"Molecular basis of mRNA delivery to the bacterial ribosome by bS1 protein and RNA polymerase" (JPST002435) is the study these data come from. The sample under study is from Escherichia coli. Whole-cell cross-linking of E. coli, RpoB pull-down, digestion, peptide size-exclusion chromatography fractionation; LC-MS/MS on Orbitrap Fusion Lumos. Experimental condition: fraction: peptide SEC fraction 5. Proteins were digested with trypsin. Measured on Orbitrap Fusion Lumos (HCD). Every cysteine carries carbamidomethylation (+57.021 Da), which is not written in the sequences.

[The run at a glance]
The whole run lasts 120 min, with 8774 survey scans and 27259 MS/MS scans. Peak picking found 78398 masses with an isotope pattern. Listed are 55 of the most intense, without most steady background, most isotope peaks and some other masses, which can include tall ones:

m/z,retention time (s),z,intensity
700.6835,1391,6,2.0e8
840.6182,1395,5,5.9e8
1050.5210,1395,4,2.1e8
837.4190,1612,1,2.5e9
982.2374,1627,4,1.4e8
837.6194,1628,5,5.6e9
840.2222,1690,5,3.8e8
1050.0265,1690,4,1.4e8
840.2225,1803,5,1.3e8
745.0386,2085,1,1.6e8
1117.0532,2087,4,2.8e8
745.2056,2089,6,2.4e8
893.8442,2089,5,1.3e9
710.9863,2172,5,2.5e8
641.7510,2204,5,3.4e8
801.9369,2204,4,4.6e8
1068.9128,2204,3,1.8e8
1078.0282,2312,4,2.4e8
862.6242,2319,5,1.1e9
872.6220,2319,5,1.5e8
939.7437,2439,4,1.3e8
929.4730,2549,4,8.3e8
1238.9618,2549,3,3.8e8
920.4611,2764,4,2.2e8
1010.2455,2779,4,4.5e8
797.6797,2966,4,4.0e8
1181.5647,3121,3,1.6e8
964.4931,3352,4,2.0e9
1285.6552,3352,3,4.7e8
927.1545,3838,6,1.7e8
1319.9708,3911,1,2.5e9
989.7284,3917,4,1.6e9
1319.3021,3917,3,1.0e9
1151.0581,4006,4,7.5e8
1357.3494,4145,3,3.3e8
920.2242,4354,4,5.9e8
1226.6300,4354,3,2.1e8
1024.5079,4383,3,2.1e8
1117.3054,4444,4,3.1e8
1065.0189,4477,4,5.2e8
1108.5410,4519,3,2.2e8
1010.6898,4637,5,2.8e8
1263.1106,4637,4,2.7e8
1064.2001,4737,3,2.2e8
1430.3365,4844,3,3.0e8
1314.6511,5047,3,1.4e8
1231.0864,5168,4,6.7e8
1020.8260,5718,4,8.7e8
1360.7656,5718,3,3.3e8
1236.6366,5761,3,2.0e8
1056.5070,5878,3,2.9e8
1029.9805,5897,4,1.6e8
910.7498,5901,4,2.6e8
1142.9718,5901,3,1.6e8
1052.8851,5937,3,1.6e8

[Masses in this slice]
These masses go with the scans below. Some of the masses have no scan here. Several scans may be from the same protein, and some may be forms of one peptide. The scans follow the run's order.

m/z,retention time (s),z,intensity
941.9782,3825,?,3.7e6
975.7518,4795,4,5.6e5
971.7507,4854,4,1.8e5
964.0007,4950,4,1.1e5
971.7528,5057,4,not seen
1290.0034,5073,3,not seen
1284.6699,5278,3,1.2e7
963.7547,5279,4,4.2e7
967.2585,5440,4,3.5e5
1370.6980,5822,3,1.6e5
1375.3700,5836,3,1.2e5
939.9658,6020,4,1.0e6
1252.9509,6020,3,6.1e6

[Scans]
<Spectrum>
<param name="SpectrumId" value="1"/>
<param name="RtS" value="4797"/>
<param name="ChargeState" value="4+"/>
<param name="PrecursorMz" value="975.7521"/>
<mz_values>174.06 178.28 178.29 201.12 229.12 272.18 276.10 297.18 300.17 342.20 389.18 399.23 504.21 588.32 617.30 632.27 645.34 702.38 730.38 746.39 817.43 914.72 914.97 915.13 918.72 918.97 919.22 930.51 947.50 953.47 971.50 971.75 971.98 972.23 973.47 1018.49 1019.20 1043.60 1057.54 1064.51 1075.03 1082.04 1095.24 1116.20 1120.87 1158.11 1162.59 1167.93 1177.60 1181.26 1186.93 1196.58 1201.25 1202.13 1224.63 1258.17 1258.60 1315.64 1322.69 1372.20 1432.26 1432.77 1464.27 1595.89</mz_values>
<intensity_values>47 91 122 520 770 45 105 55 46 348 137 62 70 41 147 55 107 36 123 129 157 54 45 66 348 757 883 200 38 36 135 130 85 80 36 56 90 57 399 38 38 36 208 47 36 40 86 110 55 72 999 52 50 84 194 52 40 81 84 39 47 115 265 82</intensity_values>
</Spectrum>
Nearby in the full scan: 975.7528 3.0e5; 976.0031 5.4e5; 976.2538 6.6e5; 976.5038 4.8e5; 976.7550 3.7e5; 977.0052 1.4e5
Peptide matches: {"DLIGW[Dioxidation]IDQPSVELSNALM[Oxidation]HHPDINLILATGGPGMVK": "85%"}
Interpreted peaks: 201.12 -> a(2); 229.12 -> b(2); 276.10 -> int(GW[Dioxidation]); 342.20 -> b(3); 389.18 -> int(IGW[Dioxidation]); 399.23 -> b(4); 504.21 -> int(GW[Dioxidation]ID); 588.32 -> y(6); 617.30 -> b(5); 645.34 -> y(7); 702.38 -> a(6); 730.38 -> b(6); 746.39 -> y(8); 817.43 -> y(9); 918.72 -> y(34)++++; 918.97 -> y(34)++++ iso1; 919.22 -> y(34)++++ iso2; 930.51 -> y(10); 971.50 -> parent-NH3++++; 971.75 -> parent-NH3++++ iso1; 973.47 -> b(8); 1019.20 -> y(29)+++; 1043.60 -> y(11); 1057.54 -> y(30)+++; 1095.24 -> y(31)+++; 1158.11 -> y(22)++; 1167.93 -> y(32)+++; 1186.93 -> y(33)+++; 1224.63 -> y(34)+++; 1258.17 -> y(24)++; 1315.64 -> b(23)++; 1322.69 -> y(25)++; 1432.26 -> y(28)-CH4SO++; 1432.77 -> y(28)-CH4SO++ iso1; 1464.27 -> y(28)++; 1595.89 -> y(16)

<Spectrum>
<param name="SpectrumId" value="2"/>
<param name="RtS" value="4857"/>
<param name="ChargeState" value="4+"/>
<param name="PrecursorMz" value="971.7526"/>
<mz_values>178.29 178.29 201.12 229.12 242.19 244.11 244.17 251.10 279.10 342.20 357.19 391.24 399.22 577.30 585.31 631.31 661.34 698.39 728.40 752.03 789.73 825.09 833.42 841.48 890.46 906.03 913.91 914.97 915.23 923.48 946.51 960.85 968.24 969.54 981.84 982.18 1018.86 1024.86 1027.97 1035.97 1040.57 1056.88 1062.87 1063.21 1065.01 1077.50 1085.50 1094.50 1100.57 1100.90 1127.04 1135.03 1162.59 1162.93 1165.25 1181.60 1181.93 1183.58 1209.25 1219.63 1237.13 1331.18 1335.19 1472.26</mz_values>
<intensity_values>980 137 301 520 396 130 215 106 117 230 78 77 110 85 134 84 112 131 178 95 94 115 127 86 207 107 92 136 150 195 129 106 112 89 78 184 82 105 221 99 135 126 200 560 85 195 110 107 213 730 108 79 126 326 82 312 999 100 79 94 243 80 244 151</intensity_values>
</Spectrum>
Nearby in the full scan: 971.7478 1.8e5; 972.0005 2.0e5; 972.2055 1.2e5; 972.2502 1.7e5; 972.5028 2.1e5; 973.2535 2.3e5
Against scan 1, this peptide measures about 16.00 Da lighter. The peaks in common include that scan's b(2), b(3) and b(4). Shifted by that mass, divided by the ion's charge: scan 1's y(32)+++ to 1162.59, y(33)+++ to 1181.60.
Peptide matches: {"DLIGWIDQPSVELSNALM[Oxidation]HHPDINLILATGGPGM[Oxidation]VK": "90%"}
Interpreted peaks: 201.12 -> a(2); 229.12 -> b(2); 342.20 -> b(3); 357.19 -> int(IGW); 399.22 -> b(4); 585.31 -> b(5); 661.34 -> y(7); 698.39 -> b(6); 833.42 -> y(9); 946.51 -> y(10); 981.84 -> y(28)+++; 982.18 -> y(28)+++ iso1; 1062.87 -> y(30)+++; 1063.21 -> y(30)+++ iso1; 1100.57 -> y(31)+++; 1100.90 -> y(31)+++ iso1; 1162.59 -> y(32)+++; 1162.93 -> y(32)+++ iso1; 1181.60 -> y(33)+++; 1181.93 -> y(33)+++ iso1; 1472.26 -> y(28)++

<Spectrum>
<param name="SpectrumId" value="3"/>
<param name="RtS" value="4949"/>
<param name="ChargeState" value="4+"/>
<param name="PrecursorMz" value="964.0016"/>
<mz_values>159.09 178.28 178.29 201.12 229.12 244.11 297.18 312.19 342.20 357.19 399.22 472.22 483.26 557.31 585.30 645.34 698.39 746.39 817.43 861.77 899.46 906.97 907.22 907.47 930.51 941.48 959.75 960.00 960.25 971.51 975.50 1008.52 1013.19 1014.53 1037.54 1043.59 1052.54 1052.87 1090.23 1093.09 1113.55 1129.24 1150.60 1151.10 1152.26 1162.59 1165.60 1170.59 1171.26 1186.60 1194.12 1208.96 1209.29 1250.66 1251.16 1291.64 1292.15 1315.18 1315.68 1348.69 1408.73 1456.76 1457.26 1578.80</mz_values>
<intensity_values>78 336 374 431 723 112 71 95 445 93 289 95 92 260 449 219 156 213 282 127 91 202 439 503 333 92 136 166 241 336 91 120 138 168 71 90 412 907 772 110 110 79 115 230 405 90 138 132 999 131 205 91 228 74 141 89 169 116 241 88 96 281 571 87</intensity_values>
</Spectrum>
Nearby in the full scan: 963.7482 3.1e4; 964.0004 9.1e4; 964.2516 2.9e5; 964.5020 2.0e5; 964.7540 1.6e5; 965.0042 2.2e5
Against scan 2, this peptide measures about 31.00 Da lighter. The peaks in common include scan 2's b(2), b(3), b(4), b(5) and b(6). Shifted by that mass, divided by the ion's charge: scan 2's y(28)++ to 1456.76, y(28)+++ to 971.51, y(30)+++ to 1052.54, y(31)+++ to 1090.23, y(32)+++ to 1152.26.
Peptide matches: {"DLIGWIDQPSVELSN[Deamidated]ALMHHPDINLILATGGPGMVK": "70%", "DLIGWIDQPSVELSNALMHHPDIN[Deamidated]LILATGGPGMVK": "15%"}
Interpreted peaks for the first candidate: 159.09 -> Imm-W; 201.12 -> a(2); 229.12 -> b(2); 244.11 -> int(GW); 342.20 -> b(3); 357.19 -> int(IGW); 399.22 -> b(4); 472.22 -> int(GWID); 557.31 -> a(5); 585.30 -> b(5); 645.34 -> y(7); 698.39 -> b(6); 746.39 -> y(8); 817.43 -> y(9); 861.77 -> b(23)+++; 906.97 -> y(34)++++; 907.22 -> y(34)++++ iso1; 907.47 -> y(34)++++ iso2; 930.51 -> y(10); 941.48 -> b(8); 959.75 -> parent-NH3++++; 960.00 -> parent-NH3++++ iso1; 960.25 -> parent-NH3++++ iso2; 971.51 -> y(28)+++; 1043.59 -> y(11); 1052.54 -> y(30)+++; 1052.87 -> y(30)+++ iso1; 1090.23 -> y(31)+++; 1093.09 -> y(21)++; 1150.60 -> y(22)++; 1151.10 -> y(22)++ iso1; 1152.26 -> y(32)+++; 1171.26 -> y(33)+++; 1194.12 -> y(23)++; 1208.96 -> y(34)+++; 1209.29 -> y(34)+++ iso1; 1250.66 -> y(24)++; 1251.16 -> y(24)++ iso1; 1292.15 -> b(23)++; 1315.18 -> y(25)++; 1315.68 -> y(25)++ iso1; 1456.76 -> y(28)++; 1457.26 -> y(28)++ iso1

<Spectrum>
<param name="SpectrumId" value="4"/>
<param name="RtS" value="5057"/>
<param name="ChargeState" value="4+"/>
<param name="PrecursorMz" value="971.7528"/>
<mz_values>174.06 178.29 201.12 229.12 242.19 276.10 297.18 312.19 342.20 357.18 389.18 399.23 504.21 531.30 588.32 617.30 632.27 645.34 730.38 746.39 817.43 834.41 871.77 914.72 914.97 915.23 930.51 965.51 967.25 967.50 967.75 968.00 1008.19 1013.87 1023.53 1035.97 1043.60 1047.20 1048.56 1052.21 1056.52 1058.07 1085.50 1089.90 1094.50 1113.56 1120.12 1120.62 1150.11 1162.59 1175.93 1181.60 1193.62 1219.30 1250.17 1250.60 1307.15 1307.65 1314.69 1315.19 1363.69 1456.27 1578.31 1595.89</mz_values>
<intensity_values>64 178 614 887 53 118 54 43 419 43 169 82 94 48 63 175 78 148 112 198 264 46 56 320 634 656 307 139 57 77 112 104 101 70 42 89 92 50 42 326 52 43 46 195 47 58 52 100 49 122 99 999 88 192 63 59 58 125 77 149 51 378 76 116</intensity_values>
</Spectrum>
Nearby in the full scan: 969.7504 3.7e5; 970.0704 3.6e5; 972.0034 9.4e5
Compared with scan 1, the neutral mass is about 16.00 Da lighter. Shared peaks include scan 1's b(6), y(6), y(7), y(8), y(9), y(10), y(11) and y(16). Shifted by that mass, divided by the ion's charge: that scan's b(23)++ to 1307.65, y(22)++ to 1150.11, y(24)++ to 1250.17, y(25)++ to 1314.69, y(28)++ to 1456.27.
Peptide matches: {"DLIGW[Dioxidation]IDQPSVELSNALMHHPDINLILATGGPGMVK": "90%"}
Interpreted peaks: 201.12 -> a(2); 229.12 -> b(2); 276.10 -> int(GW[Dioxidation]); 342.20 -> b(3); 357.18 -> int(IDQ); 389.18 -> int(IGW[Dioxidation]); 399.23 -> b(4); 504.21 -> int(GW[Dioxidation]ID); 531.30 -> y(5); 588.32 -> y(6); 617.30 -> b(5); 645.34 -> y(7); 730.38 -> b(6); 746.39 -> y(8); 817.43 -> y(9); 834.41 -> b(22)+++; 914.72 -> y(34)++++; 914.97 -> y(34)++++ iso1; 915.23 -> y(34)++++ iso2; 930.51 -> y(10); 967.25 -> parent-H2O++++; 967.50 -> parent-NH3++++; 967.75 -> parent-NH3++++ iso1; 968.00 -> parent-NH3++++ iso2; 1013.87 -> y(29)+++; 1043.60 -> y(11); 1048.56 -> y(20)-H2O++; 1052.21 -> y(30)+++; 1089.90 -> y(31)+++; 1150.11 -> y(22)++; 1162.59 -> y(32)+++; 1181.60 -> y(33)+++; 1193.62 -> y(23)++; 1219.30 -> y(34)+++; 1250.17 -> y(24)++; 1307.65 -> b(23)++; 1314.69 -> y(25)++; 1315.19 -> y(25)++ iso1; 1456.27 -> y(28)++; 1595.89 -> y(16)

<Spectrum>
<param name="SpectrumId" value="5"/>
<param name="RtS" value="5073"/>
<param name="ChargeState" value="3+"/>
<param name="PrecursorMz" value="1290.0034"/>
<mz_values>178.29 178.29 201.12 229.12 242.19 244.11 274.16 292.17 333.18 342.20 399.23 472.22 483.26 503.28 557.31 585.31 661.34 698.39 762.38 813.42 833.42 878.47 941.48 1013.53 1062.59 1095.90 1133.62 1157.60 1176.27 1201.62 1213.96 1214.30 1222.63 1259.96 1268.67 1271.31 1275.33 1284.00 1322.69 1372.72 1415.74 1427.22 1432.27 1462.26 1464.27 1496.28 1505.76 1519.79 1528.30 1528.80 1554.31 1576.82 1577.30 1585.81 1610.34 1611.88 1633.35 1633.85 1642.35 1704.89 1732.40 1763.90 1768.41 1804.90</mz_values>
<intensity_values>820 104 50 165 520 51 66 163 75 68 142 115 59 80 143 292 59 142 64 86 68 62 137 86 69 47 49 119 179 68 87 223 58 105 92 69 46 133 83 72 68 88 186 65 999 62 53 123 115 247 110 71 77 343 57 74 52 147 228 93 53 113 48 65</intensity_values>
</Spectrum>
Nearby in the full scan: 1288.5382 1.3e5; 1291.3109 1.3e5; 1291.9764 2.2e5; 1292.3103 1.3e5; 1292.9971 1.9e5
Against scan 2, this peptide measures about 15.99 Da lighter. The peaks in common include that scan's b(2), b(3), b(4), b(5), b(6), y(7) and y(9). Shifted by that mass, divided by the ion's charge: that scan's y(28)++ to 1464.27, y(33)+++ to 1176.27.
Peptide matches: {"DLIGWIDQPSVELSNALMHHPDINLILATGGPGM[Oxidation]VK": "90%"}
Interpreted peaks: 201.12 -> a(2); 229.12 -> b(2); 244.11 -> int(GW); 342.20 -> b(3); 399.23 -> b(4); 472.22 -> int(GWID); 557.31 -> a(5); 585.31 -> b(5); 661.34 -> y(7); 698.39 -> b(6); 762.38 -> y(8); 813.42 -> b(7); 833.42 -> y(9); 941.48 -> b(8); 1176.27 -> y(33)+++; 1201.62 -> y(23)++; 1213.96 -> y(34)+++; 1214.30 -> y(34)+++ iso1; 1268.67 -> parent-CH4SO+++; 1284.00 -> parent-H2O+++; 1322.69 -> y(25)++; 1415.74 -> y(27)++; 1432.27 -> y(28)-CH4SO++; 1464.27 -> y(28)++; 1519.79 -> y(29)-NH3++; 1528.30 -> y(29)++; 1528.80 -> y(29)++ iso1; 1577.30 -> y(30)-NH3++; 1585.81 -> y(30)++; 1610.34 -> y(31)-CH4SO++; 1611.88 -> y(16); 1633.35 -> y(31)-H2O++; 1633.85 -> y(31)-NH3++; 1642.35 -> y(31)++; 1763.90 -> y(33)++

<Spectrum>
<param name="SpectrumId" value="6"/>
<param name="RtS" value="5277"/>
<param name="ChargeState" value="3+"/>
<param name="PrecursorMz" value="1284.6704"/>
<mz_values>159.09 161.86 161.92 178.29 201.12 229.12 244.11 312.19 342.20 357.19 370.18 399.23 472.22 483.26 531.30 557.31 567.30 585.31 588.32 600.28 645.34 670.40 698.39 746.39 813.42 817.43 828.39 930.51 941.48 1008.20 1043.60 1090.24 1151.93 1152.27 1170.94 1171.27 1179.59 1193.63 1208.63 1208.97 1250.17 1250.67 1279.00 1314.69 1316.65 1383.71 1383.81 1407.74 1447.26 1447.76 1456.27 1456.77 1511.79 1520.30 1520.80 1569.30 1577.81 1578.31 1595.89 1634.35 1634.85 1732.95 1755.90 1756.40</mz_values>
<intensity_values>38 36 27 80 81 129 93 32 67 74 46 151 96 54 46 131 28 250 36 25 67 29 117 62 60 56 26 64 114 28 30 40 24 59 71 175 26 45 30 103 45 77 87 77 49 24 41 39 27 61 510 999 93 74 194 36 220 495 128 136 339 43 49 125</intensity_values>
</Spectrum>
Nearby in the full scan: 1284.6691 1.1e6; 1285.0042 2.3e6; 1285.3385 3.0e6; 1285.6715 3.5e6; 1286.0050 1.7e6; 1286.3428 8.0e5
Against scan 5, this peptide measures about 16.00 Da lighter. Recurring here: that scan's b(2), b(3), b(4), b(5), b(6), b(7) and b(8). Shifted by that mass, divided by the ion's charge: that scan's y(7) to 645.34, y(8) to 746.39, y(9) to 817.43, y(16) to 1595.89, y(23)++ to 1193.63.
Peptide matches: {"DLIGWIDQPSVELSNALMHHPDINLILATGGPGMVK": "99%"}
Interpreted peaks: 159.09 -> Imm-W; 201.12 -> a(2); 229.12 -> b(2); 244.11 -> int(GW); 342.20 -> b(3); 357.19 -> int(IGW); 399.23 -> b(4); 472.22 -> int(GWID); 531.30 -> y(5); 557.31 -> a(5); 567.30 -> b(5)-H2O; 585.31 -> b(5); 588.32 -> y(6); 645.34 -> y(7); 670.40 -> a(6); 698.39 -> b(6); 746.39 -> y(8); 813.42 -> b(7); 817.43 -> y(9); 930.51 -> y(10); 941.48 -> b(8); 1043.60 -> y(11); 1170.94 -> y(33)+++; 1171.27 -> y(33)+++ iso1; 1193.63 -> y(23)++; 1208.63 -> y(34)+++; 1208.97 -> y(34)+++ iso1; 1250.17 -> y(24)++; 1250.67 -> y(24)++ iso1; 1279.00 -> parent-NH3+++; 1314.69 -> y(25)++; 1383.81 -> y(14); 1407.74 -> y(27)++; 1447.26 -> y(28)-H2O++; 1447.76 -> y(28)-NH3++; 1456.27 -> y(28)++; 1456.77 -> y(28)++ iso1; 1511.79 -> y(29)-NH3++; 1520.30 -> y(29)++; 1520.80 -> y(29)++ iso1; 1569.30 -> y(30)-NH3++; 1577.81 -> y(30)++; 1578.31 -> y(30)++ iso1; 1595.89 -> y(16); 1634.35 -> y(31)++; 1634.85 -> y(31)++ iso1; 1732.95 -> y(17); 1755.90 -> y(33)++; 1756.40 -> y(33)++ iso1

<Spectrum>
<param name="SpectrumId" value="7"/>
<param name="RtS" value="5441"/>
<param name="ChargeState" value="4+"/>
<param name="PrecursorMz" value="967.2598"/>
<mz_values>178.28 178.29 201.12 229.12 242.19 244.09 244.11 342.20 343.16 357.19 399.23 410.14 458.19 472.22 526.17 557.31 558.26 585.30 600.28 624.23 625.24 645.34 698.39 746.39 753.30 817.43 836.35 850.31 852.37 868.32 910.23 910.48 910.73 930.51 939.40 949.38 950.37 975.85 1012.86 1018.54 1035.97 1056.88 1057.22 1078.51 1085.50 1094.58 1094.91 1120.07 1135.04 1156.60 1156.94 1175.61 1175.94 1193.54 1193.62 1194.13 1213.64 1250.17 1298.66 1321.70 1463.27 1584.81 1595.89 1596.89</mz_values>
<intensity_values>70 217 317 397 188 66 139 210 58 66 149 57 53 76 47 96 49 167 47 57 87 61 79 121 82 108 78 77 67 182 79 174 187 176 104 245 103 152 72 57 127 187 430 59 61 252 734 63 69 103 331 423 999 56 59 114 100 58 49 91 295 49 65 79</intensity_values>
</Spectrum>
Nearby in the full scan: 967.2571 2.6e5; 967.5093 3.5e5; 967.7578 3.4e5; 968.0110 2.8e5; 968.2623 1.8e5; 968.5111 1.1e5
Peptide matches: {"DLIGWIDQPSVE[Methyl]LSNALMHHPDINLILATGGPGMVK": "40%"}
Interpreted peaks: 201.12 -> a(2); 229.12 -> b(2); 342.20 -> b(3); 343.16 -> int(DIN); 357.19 -> int(IGW); 399.23 -> b(4); 472.22 -> int(GWID); 557.31 -> a(5); 585.30 -> b(5); 645.34 -> y(7); 698.39 -> b(6); 746.39 -> y(8); 817.43 -> y(9); 910.23 -> y(34)++++; 910.48 -> y(34)++++ iso1; 910.73 -> y(34)++++ iso2; 930.51 -> y(10); 975.85 -> y(28)+++; 1018.54 -> y(29)+++; 1056.88 -> y(30)+++; 1057.22 -> y(30)+++ iso1; 1094.58 -> y(31)+++; 1094.91 -> y(31)+++ iso1; 1156.60 -> y(32)+++; 1156.94 -> y(32)+++ iso1; 1175.61 -> y(33)+++; 1175.94 -> y(33)+++ iso1; 1193.62 -> y(23)++; 1194.13 -> y(23)++ iso1; 1250.17 -> y(24)++; 1298.66 -> b(23)++; 1321.70 -> y(25)++; 1463.27 -> y(28)++; 1584.81 -> y(30)++; 1595.89 -> y(16); 1596.89 -> y(16) iso1

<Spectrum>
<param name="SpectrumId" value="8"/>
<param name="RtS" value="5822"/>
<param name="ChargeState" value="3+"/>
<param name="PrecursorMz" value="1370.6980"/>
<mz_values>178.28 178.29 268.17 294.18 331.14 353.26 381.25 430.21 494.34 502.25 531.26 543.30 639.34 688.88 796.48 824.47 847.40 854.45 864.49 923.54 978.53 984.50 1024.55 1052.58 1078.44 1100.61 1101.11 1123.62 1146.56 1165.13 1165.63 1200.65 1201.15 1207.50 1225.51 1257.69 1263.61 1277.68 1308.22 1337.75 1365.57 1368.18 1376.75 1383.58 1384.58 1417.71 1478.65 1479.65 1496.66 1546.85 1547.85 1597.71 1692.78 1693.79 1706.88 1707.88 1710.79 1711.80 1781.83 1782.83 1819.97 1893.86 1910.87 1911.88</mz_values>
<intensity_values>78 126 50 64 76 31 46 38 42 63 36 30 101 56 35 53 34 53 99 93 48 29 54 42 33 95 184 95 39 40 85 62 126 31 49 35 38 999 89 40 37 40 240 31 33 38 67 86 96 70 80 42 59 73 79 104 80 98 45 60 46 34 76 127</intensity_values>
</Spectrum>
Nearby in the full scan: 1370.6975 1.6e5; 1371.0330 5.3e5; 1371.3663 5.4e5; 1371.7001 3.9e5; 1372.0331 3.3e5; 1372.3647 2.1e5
Peptide matches: {"TCGVLSEDDTFGTITIAEPIGIICGIVPTTNPTSTAIFK": "90%"}
Interpreted peaks: 268.17 -> int(PIG); 294.18 -> y(2); 331.14 -> int(ICG); 381.25 -> int(PIGI); 430.21 -> int(CGVL); 494.34 -> int(PIGII); 531.26 -> b(5); 639.34 -> y(12)++; 688.88 -> y(13)++; 864.49 -> y(8); 978.53 -> y(9); 1078.44 -> b(10); 1100.61 -> y(21)++; 1101.11 -> y(21)++ iso1; 1165.13 -> y(22)++; 1165.63 -> y(22)++ iso1; 1200.65 -> y(23)++; 1201.15 -> y(23)++ iso1; 1207.50 -> b(11)-H2O; 1225.51 -> b(11); 1277.68 -> y(12); 1365.57 -> b(13)-H2O; 1376.75 -> y(13); 1383.58 -> b(13); 1384.58 -> b(13) iso1; 1478.65 -> b(14)-H2O; 1479.65 -> b(14)-H2O iso1; 1496.66 -> b(14); 1546.85 -> y(15); 1547.85 -> y(15) iso1; 1597.71 -> b(15); 1692.78 -> b(16)-H2O; 1693.79 -> b(16)-H2O iso1; 1706.88 -> y(16); 1707.88 -> y(16) iso1; 1710.79 -> b(16); 1711.80 -> b(16) iso1; 1781.83 -> b(17); 1782.83 -> b(17) iso1; 1819.97 -> y(17); 1910.87 -> b(18); 1911.88 -> b(18) iso1

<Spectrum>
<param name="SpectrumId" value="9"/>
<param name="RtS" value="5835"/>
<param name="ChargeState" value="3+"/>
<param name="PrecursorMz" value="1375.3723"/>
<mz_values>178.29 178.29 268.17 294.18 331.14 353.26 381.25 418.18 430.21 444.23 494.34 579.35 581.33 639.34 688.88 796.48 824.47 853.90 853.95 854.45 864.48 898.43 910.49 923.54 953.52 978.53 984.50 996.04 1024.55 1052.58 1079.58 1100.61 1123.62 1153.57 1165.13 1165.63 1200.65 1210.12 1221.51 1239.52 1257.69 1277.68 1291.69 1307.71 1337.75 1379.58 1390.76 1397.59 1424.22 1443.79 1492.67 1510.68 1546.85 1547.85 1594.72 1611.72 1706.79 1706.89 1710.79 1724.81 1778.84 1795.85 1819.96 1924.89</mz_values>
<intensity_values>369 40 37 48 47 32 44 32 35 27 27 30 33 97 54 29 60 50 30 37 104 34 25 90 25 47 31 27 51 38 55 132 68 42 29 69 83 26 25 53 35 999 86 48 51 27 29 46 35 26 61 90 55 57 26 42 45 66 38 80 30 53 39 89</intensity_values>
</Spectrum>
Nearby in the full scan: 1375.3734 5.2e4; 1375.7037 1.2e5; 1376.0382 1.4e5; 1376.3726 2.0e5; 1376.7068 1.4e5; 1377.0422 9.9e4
Peptide matches: unknown

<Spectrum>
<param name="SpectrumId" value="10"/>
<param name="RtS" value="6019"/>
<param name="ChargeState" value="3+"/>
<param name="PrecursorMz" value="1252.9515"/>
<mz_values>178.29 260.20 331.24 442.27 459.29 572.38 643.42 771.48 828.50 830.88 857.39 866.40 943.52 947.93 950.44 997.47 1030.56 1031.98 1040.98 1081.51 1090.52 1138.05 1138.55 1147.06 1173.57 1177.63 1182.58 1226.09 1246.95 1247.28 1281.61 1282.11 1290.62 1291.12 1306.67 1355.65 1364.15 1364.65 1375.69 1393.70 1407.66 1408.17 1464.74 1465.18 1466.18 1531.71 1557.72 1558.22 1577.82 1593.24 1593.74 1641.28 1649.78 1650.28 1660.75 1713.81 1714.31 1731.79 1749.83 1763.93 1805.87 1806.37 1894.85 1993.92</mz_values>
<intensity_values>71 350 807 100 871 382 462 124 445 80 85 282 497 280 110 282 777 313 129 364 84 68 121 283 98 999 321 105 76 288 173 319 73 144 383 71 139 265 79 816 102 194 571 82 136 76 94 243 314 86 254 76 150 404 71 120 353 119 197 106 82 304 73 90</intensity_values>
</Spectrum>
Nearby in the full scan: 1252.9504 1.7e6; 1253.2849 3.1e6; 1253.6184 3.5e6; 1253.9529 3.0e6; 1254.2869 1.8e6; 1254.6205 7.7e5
Peptide matches: {"SLCAFGGLDAVTHAMEAYVSVLASEFSDGQALQALK": "99%"}
Interpreted peaks: 260.20 -> y(2); 331.24 -> y(3); 442.27 -> y(4)-NH3; 459.29 -> y(4); 572.38 -> y(5); 643.42 -> y(6); 771.48 -> y(7); 828.50 -> y(8); 830.88 -> b(16)++; 857.39 -> b(17)-H2O++; 866.40 -> b(17)++; 943.52 -> y(9); 947.93 -> b(18)++; 997.47 -> b(19)++; 1030.56 -> y(10); 1031.98 -> b(20)-H2O++; 1040.98 -> b(20)++; 1081.51 -> b(21)-H2O++; 1090.52 -> b(21)++; 1138.05 -> b(22)-H2O++; 1138.55 -> b(22)-H2O++ iso1; 1147.06 -> b(22)++; 1173.57 -> b(23)-H2O++; 1177.63 -> y(11); 1182.58 -> b(23)++; 1226.09 -> b(24)++; 1246.95 -> parent-H2O+++; 1247.28 -> parent-NH3+++; 1281.61 -> b(25)-H2O++; 1282.11 -> b(25)-H2O++ iso1; 1290.62 -> b(25)++; 1291.12 -> b(25)++ iso1; 1306.67 -> y(12); 1364.15 -> b(26)++; 1364.65 -> b(26)++ iso1; 1375.69 -> y(13)-H2O; 1393.70 -> y(13); 1407.66 -> b(27)++; 1408.17 -> b(27)++ iso1; 1464.74 -> y(14); 1465.18 -> b(28)++; 1531.71 -> b(15); 1557.72 -> b(30)++; 1558.22 -> b(30)++ iso1; 1577.82 -> y(15); 1593.24 -> b(31)++; 1593.74 -> b(31)++ iso1; 1641.28 -> b(32)-NH3++; 1649.78 -> b(32)++; 1650.28 -> b(32)++ iso1; 1660.75 -> b(16); 1713.81 -> b(33)++; 1714.31 -> b(33)++ iso1; 1731.79 -> b(17); 1763.93 -> y(17); 1805.87 -> b(35)++; 1806.37 -> b(35)++ iso1; 1894.85 -> b(18); 1993.92 -> b(19)

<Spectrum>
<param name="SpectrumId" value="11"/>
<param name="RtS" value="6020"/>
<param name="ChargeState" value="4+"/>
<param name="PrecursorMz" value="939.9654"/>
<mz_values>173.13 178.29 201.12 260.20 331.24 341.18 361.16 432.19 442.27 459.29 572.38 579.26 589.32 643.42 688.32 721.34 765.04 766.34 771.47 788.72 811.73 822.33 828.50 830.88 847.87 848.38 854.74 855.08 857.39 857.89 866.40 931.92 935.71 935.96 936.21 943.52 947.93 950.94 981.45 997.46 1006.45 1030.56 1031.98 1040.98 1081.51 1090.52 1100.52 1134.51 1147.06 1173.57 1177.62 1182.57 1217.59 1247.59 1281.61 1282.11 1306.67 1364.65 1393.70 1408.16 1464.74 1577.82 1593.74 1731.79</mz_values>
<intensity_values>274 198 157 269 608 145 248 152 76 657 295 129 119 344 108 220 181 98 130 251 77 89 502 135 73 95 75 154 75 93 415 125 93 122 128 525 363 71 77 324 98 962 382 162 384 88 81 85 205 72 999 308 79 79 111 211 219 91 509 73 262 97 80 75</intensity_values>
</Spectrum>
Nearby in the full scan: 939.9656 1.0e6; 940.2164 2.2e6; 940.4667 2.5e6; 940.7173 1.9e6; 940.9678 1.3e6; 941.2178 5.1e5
Same neutral mass as scan 10, in a different charge state and at about the same time. Shared peaks include scan 10's y(8), y(9), y(10), y(11), y(12), y(13), y(14) and y(15).
Peptide matches: {"SLCAFGGLDAVTHAMEAYVSVLASEFSDGQALQALK": "99%"}
Interpreted peaks: 173.13 -> a(2); 201.12 -> b(2); 260.20 -> y(2); 331.24 -> y(3); 361.16 -> b(3); 432.19 -> b(4); 442.27 -> y(4)-NH3; 459.29 -> y(4); 572.38 -> y(5); 579.26 -> b(5); 589.32 -> y(11)++; 643.42 -> y(6); 771.47 -> y(7); 828.50 -> y(8); 830.88 -> b(16)++; 857.39 -> b(17)-H2O++; 857.89 -> b(17)-H2O++ iso1; 866.40 -> b(17)++; 935.71 -> parent-NH3++++; 935.96 -> parent-NH3++++ iso1; 936.21 -> parent-NH3++++ iso2; 943.52 -> y(9); 947.93 -> b(18)++; 997.46 -> b(19)++; 1030.56 -> y(10); 1031.98 -> b(20)-H2O++; 1040.98 -> b(20)++; 1081.51 -> b(21)-H2O++; 1090.52 -> b(21)++; 1147.06 -> b(22)++; 1173.57 -> b(23)-H2O++; 1177.62 -> y(11); 1182.57 -> b(23)++; 1281.61 -> b(25)-H2O++; 1282.11 -> b(25)-H2O++ iso1; 1306.67 -> y(12); 1393.70 -> y(13); 1464.74 -> y(14); 1577.82 -> y(15); 1731.79 -> b(17)

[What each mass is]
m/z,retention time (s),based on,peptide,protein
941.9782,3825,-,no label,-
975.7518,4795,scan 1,DLIGW[Dioxidation]IDQPSVELSNALM[Oxidation]HHPDINLILATGGPGMVK,adhE
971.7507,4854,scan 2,DLIGWIDQPSVELSNALM[Oxidation]HHPDINLILATGGPGM[Oxidation]VK,adhE
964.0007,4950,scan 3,DLIGWIDQPSVELSN[Deamidated]ALMHHPDINLILATGGPGMVK (site uncertain),adhE
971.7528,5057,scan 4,DLIGW[Dioxidation]IDQPSVELSNALMHHPDINLILATGGPGMVK,adhE
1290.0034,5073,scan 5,DLIGWIDQPSVELSNALMHHPDINLILATGGPGM[Oxidation]VK,adhE
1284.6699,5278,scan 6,DLIGWIDQPSVELSNALMHHPDINLILATGGPGMVK,adhE
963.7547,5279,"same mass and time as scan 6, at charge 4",DLIGWIDQPSVELSNALMHHPDINLILATGGPGMVK,adhE
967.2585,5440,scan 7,DLIGWIDQPSVE[Methyl]LSNALMHHPDINLILATGGPGMVK (only a guess),"adhE, if the peptide is right"
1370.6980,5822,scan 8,TCGVLSEDDTFGTITIAEPIGIICGIVPTTNPTSTAIFK,adhE
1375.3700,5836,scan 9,no label,-
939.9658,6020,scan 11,SLCAFGGLDAVTHAMEAYVSVLASEFSDGQALQALK,adhE
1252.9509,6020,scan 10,SLCAFGGLDAVTHAMEAYVSVLASEFSDGQALQALK,adhE

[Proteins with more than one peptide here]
- Scans 1, 2, 3, 4, 5, 6, 8, 10 and 11: 3 peptides of Bifunctional aldehyde-alcohol dehydrogenase AdhE (adhE, P0A9Q8). These scans cover residues 85-123, 165-200 and 645-680 of its 891 residues. Scan 7 may belong here too.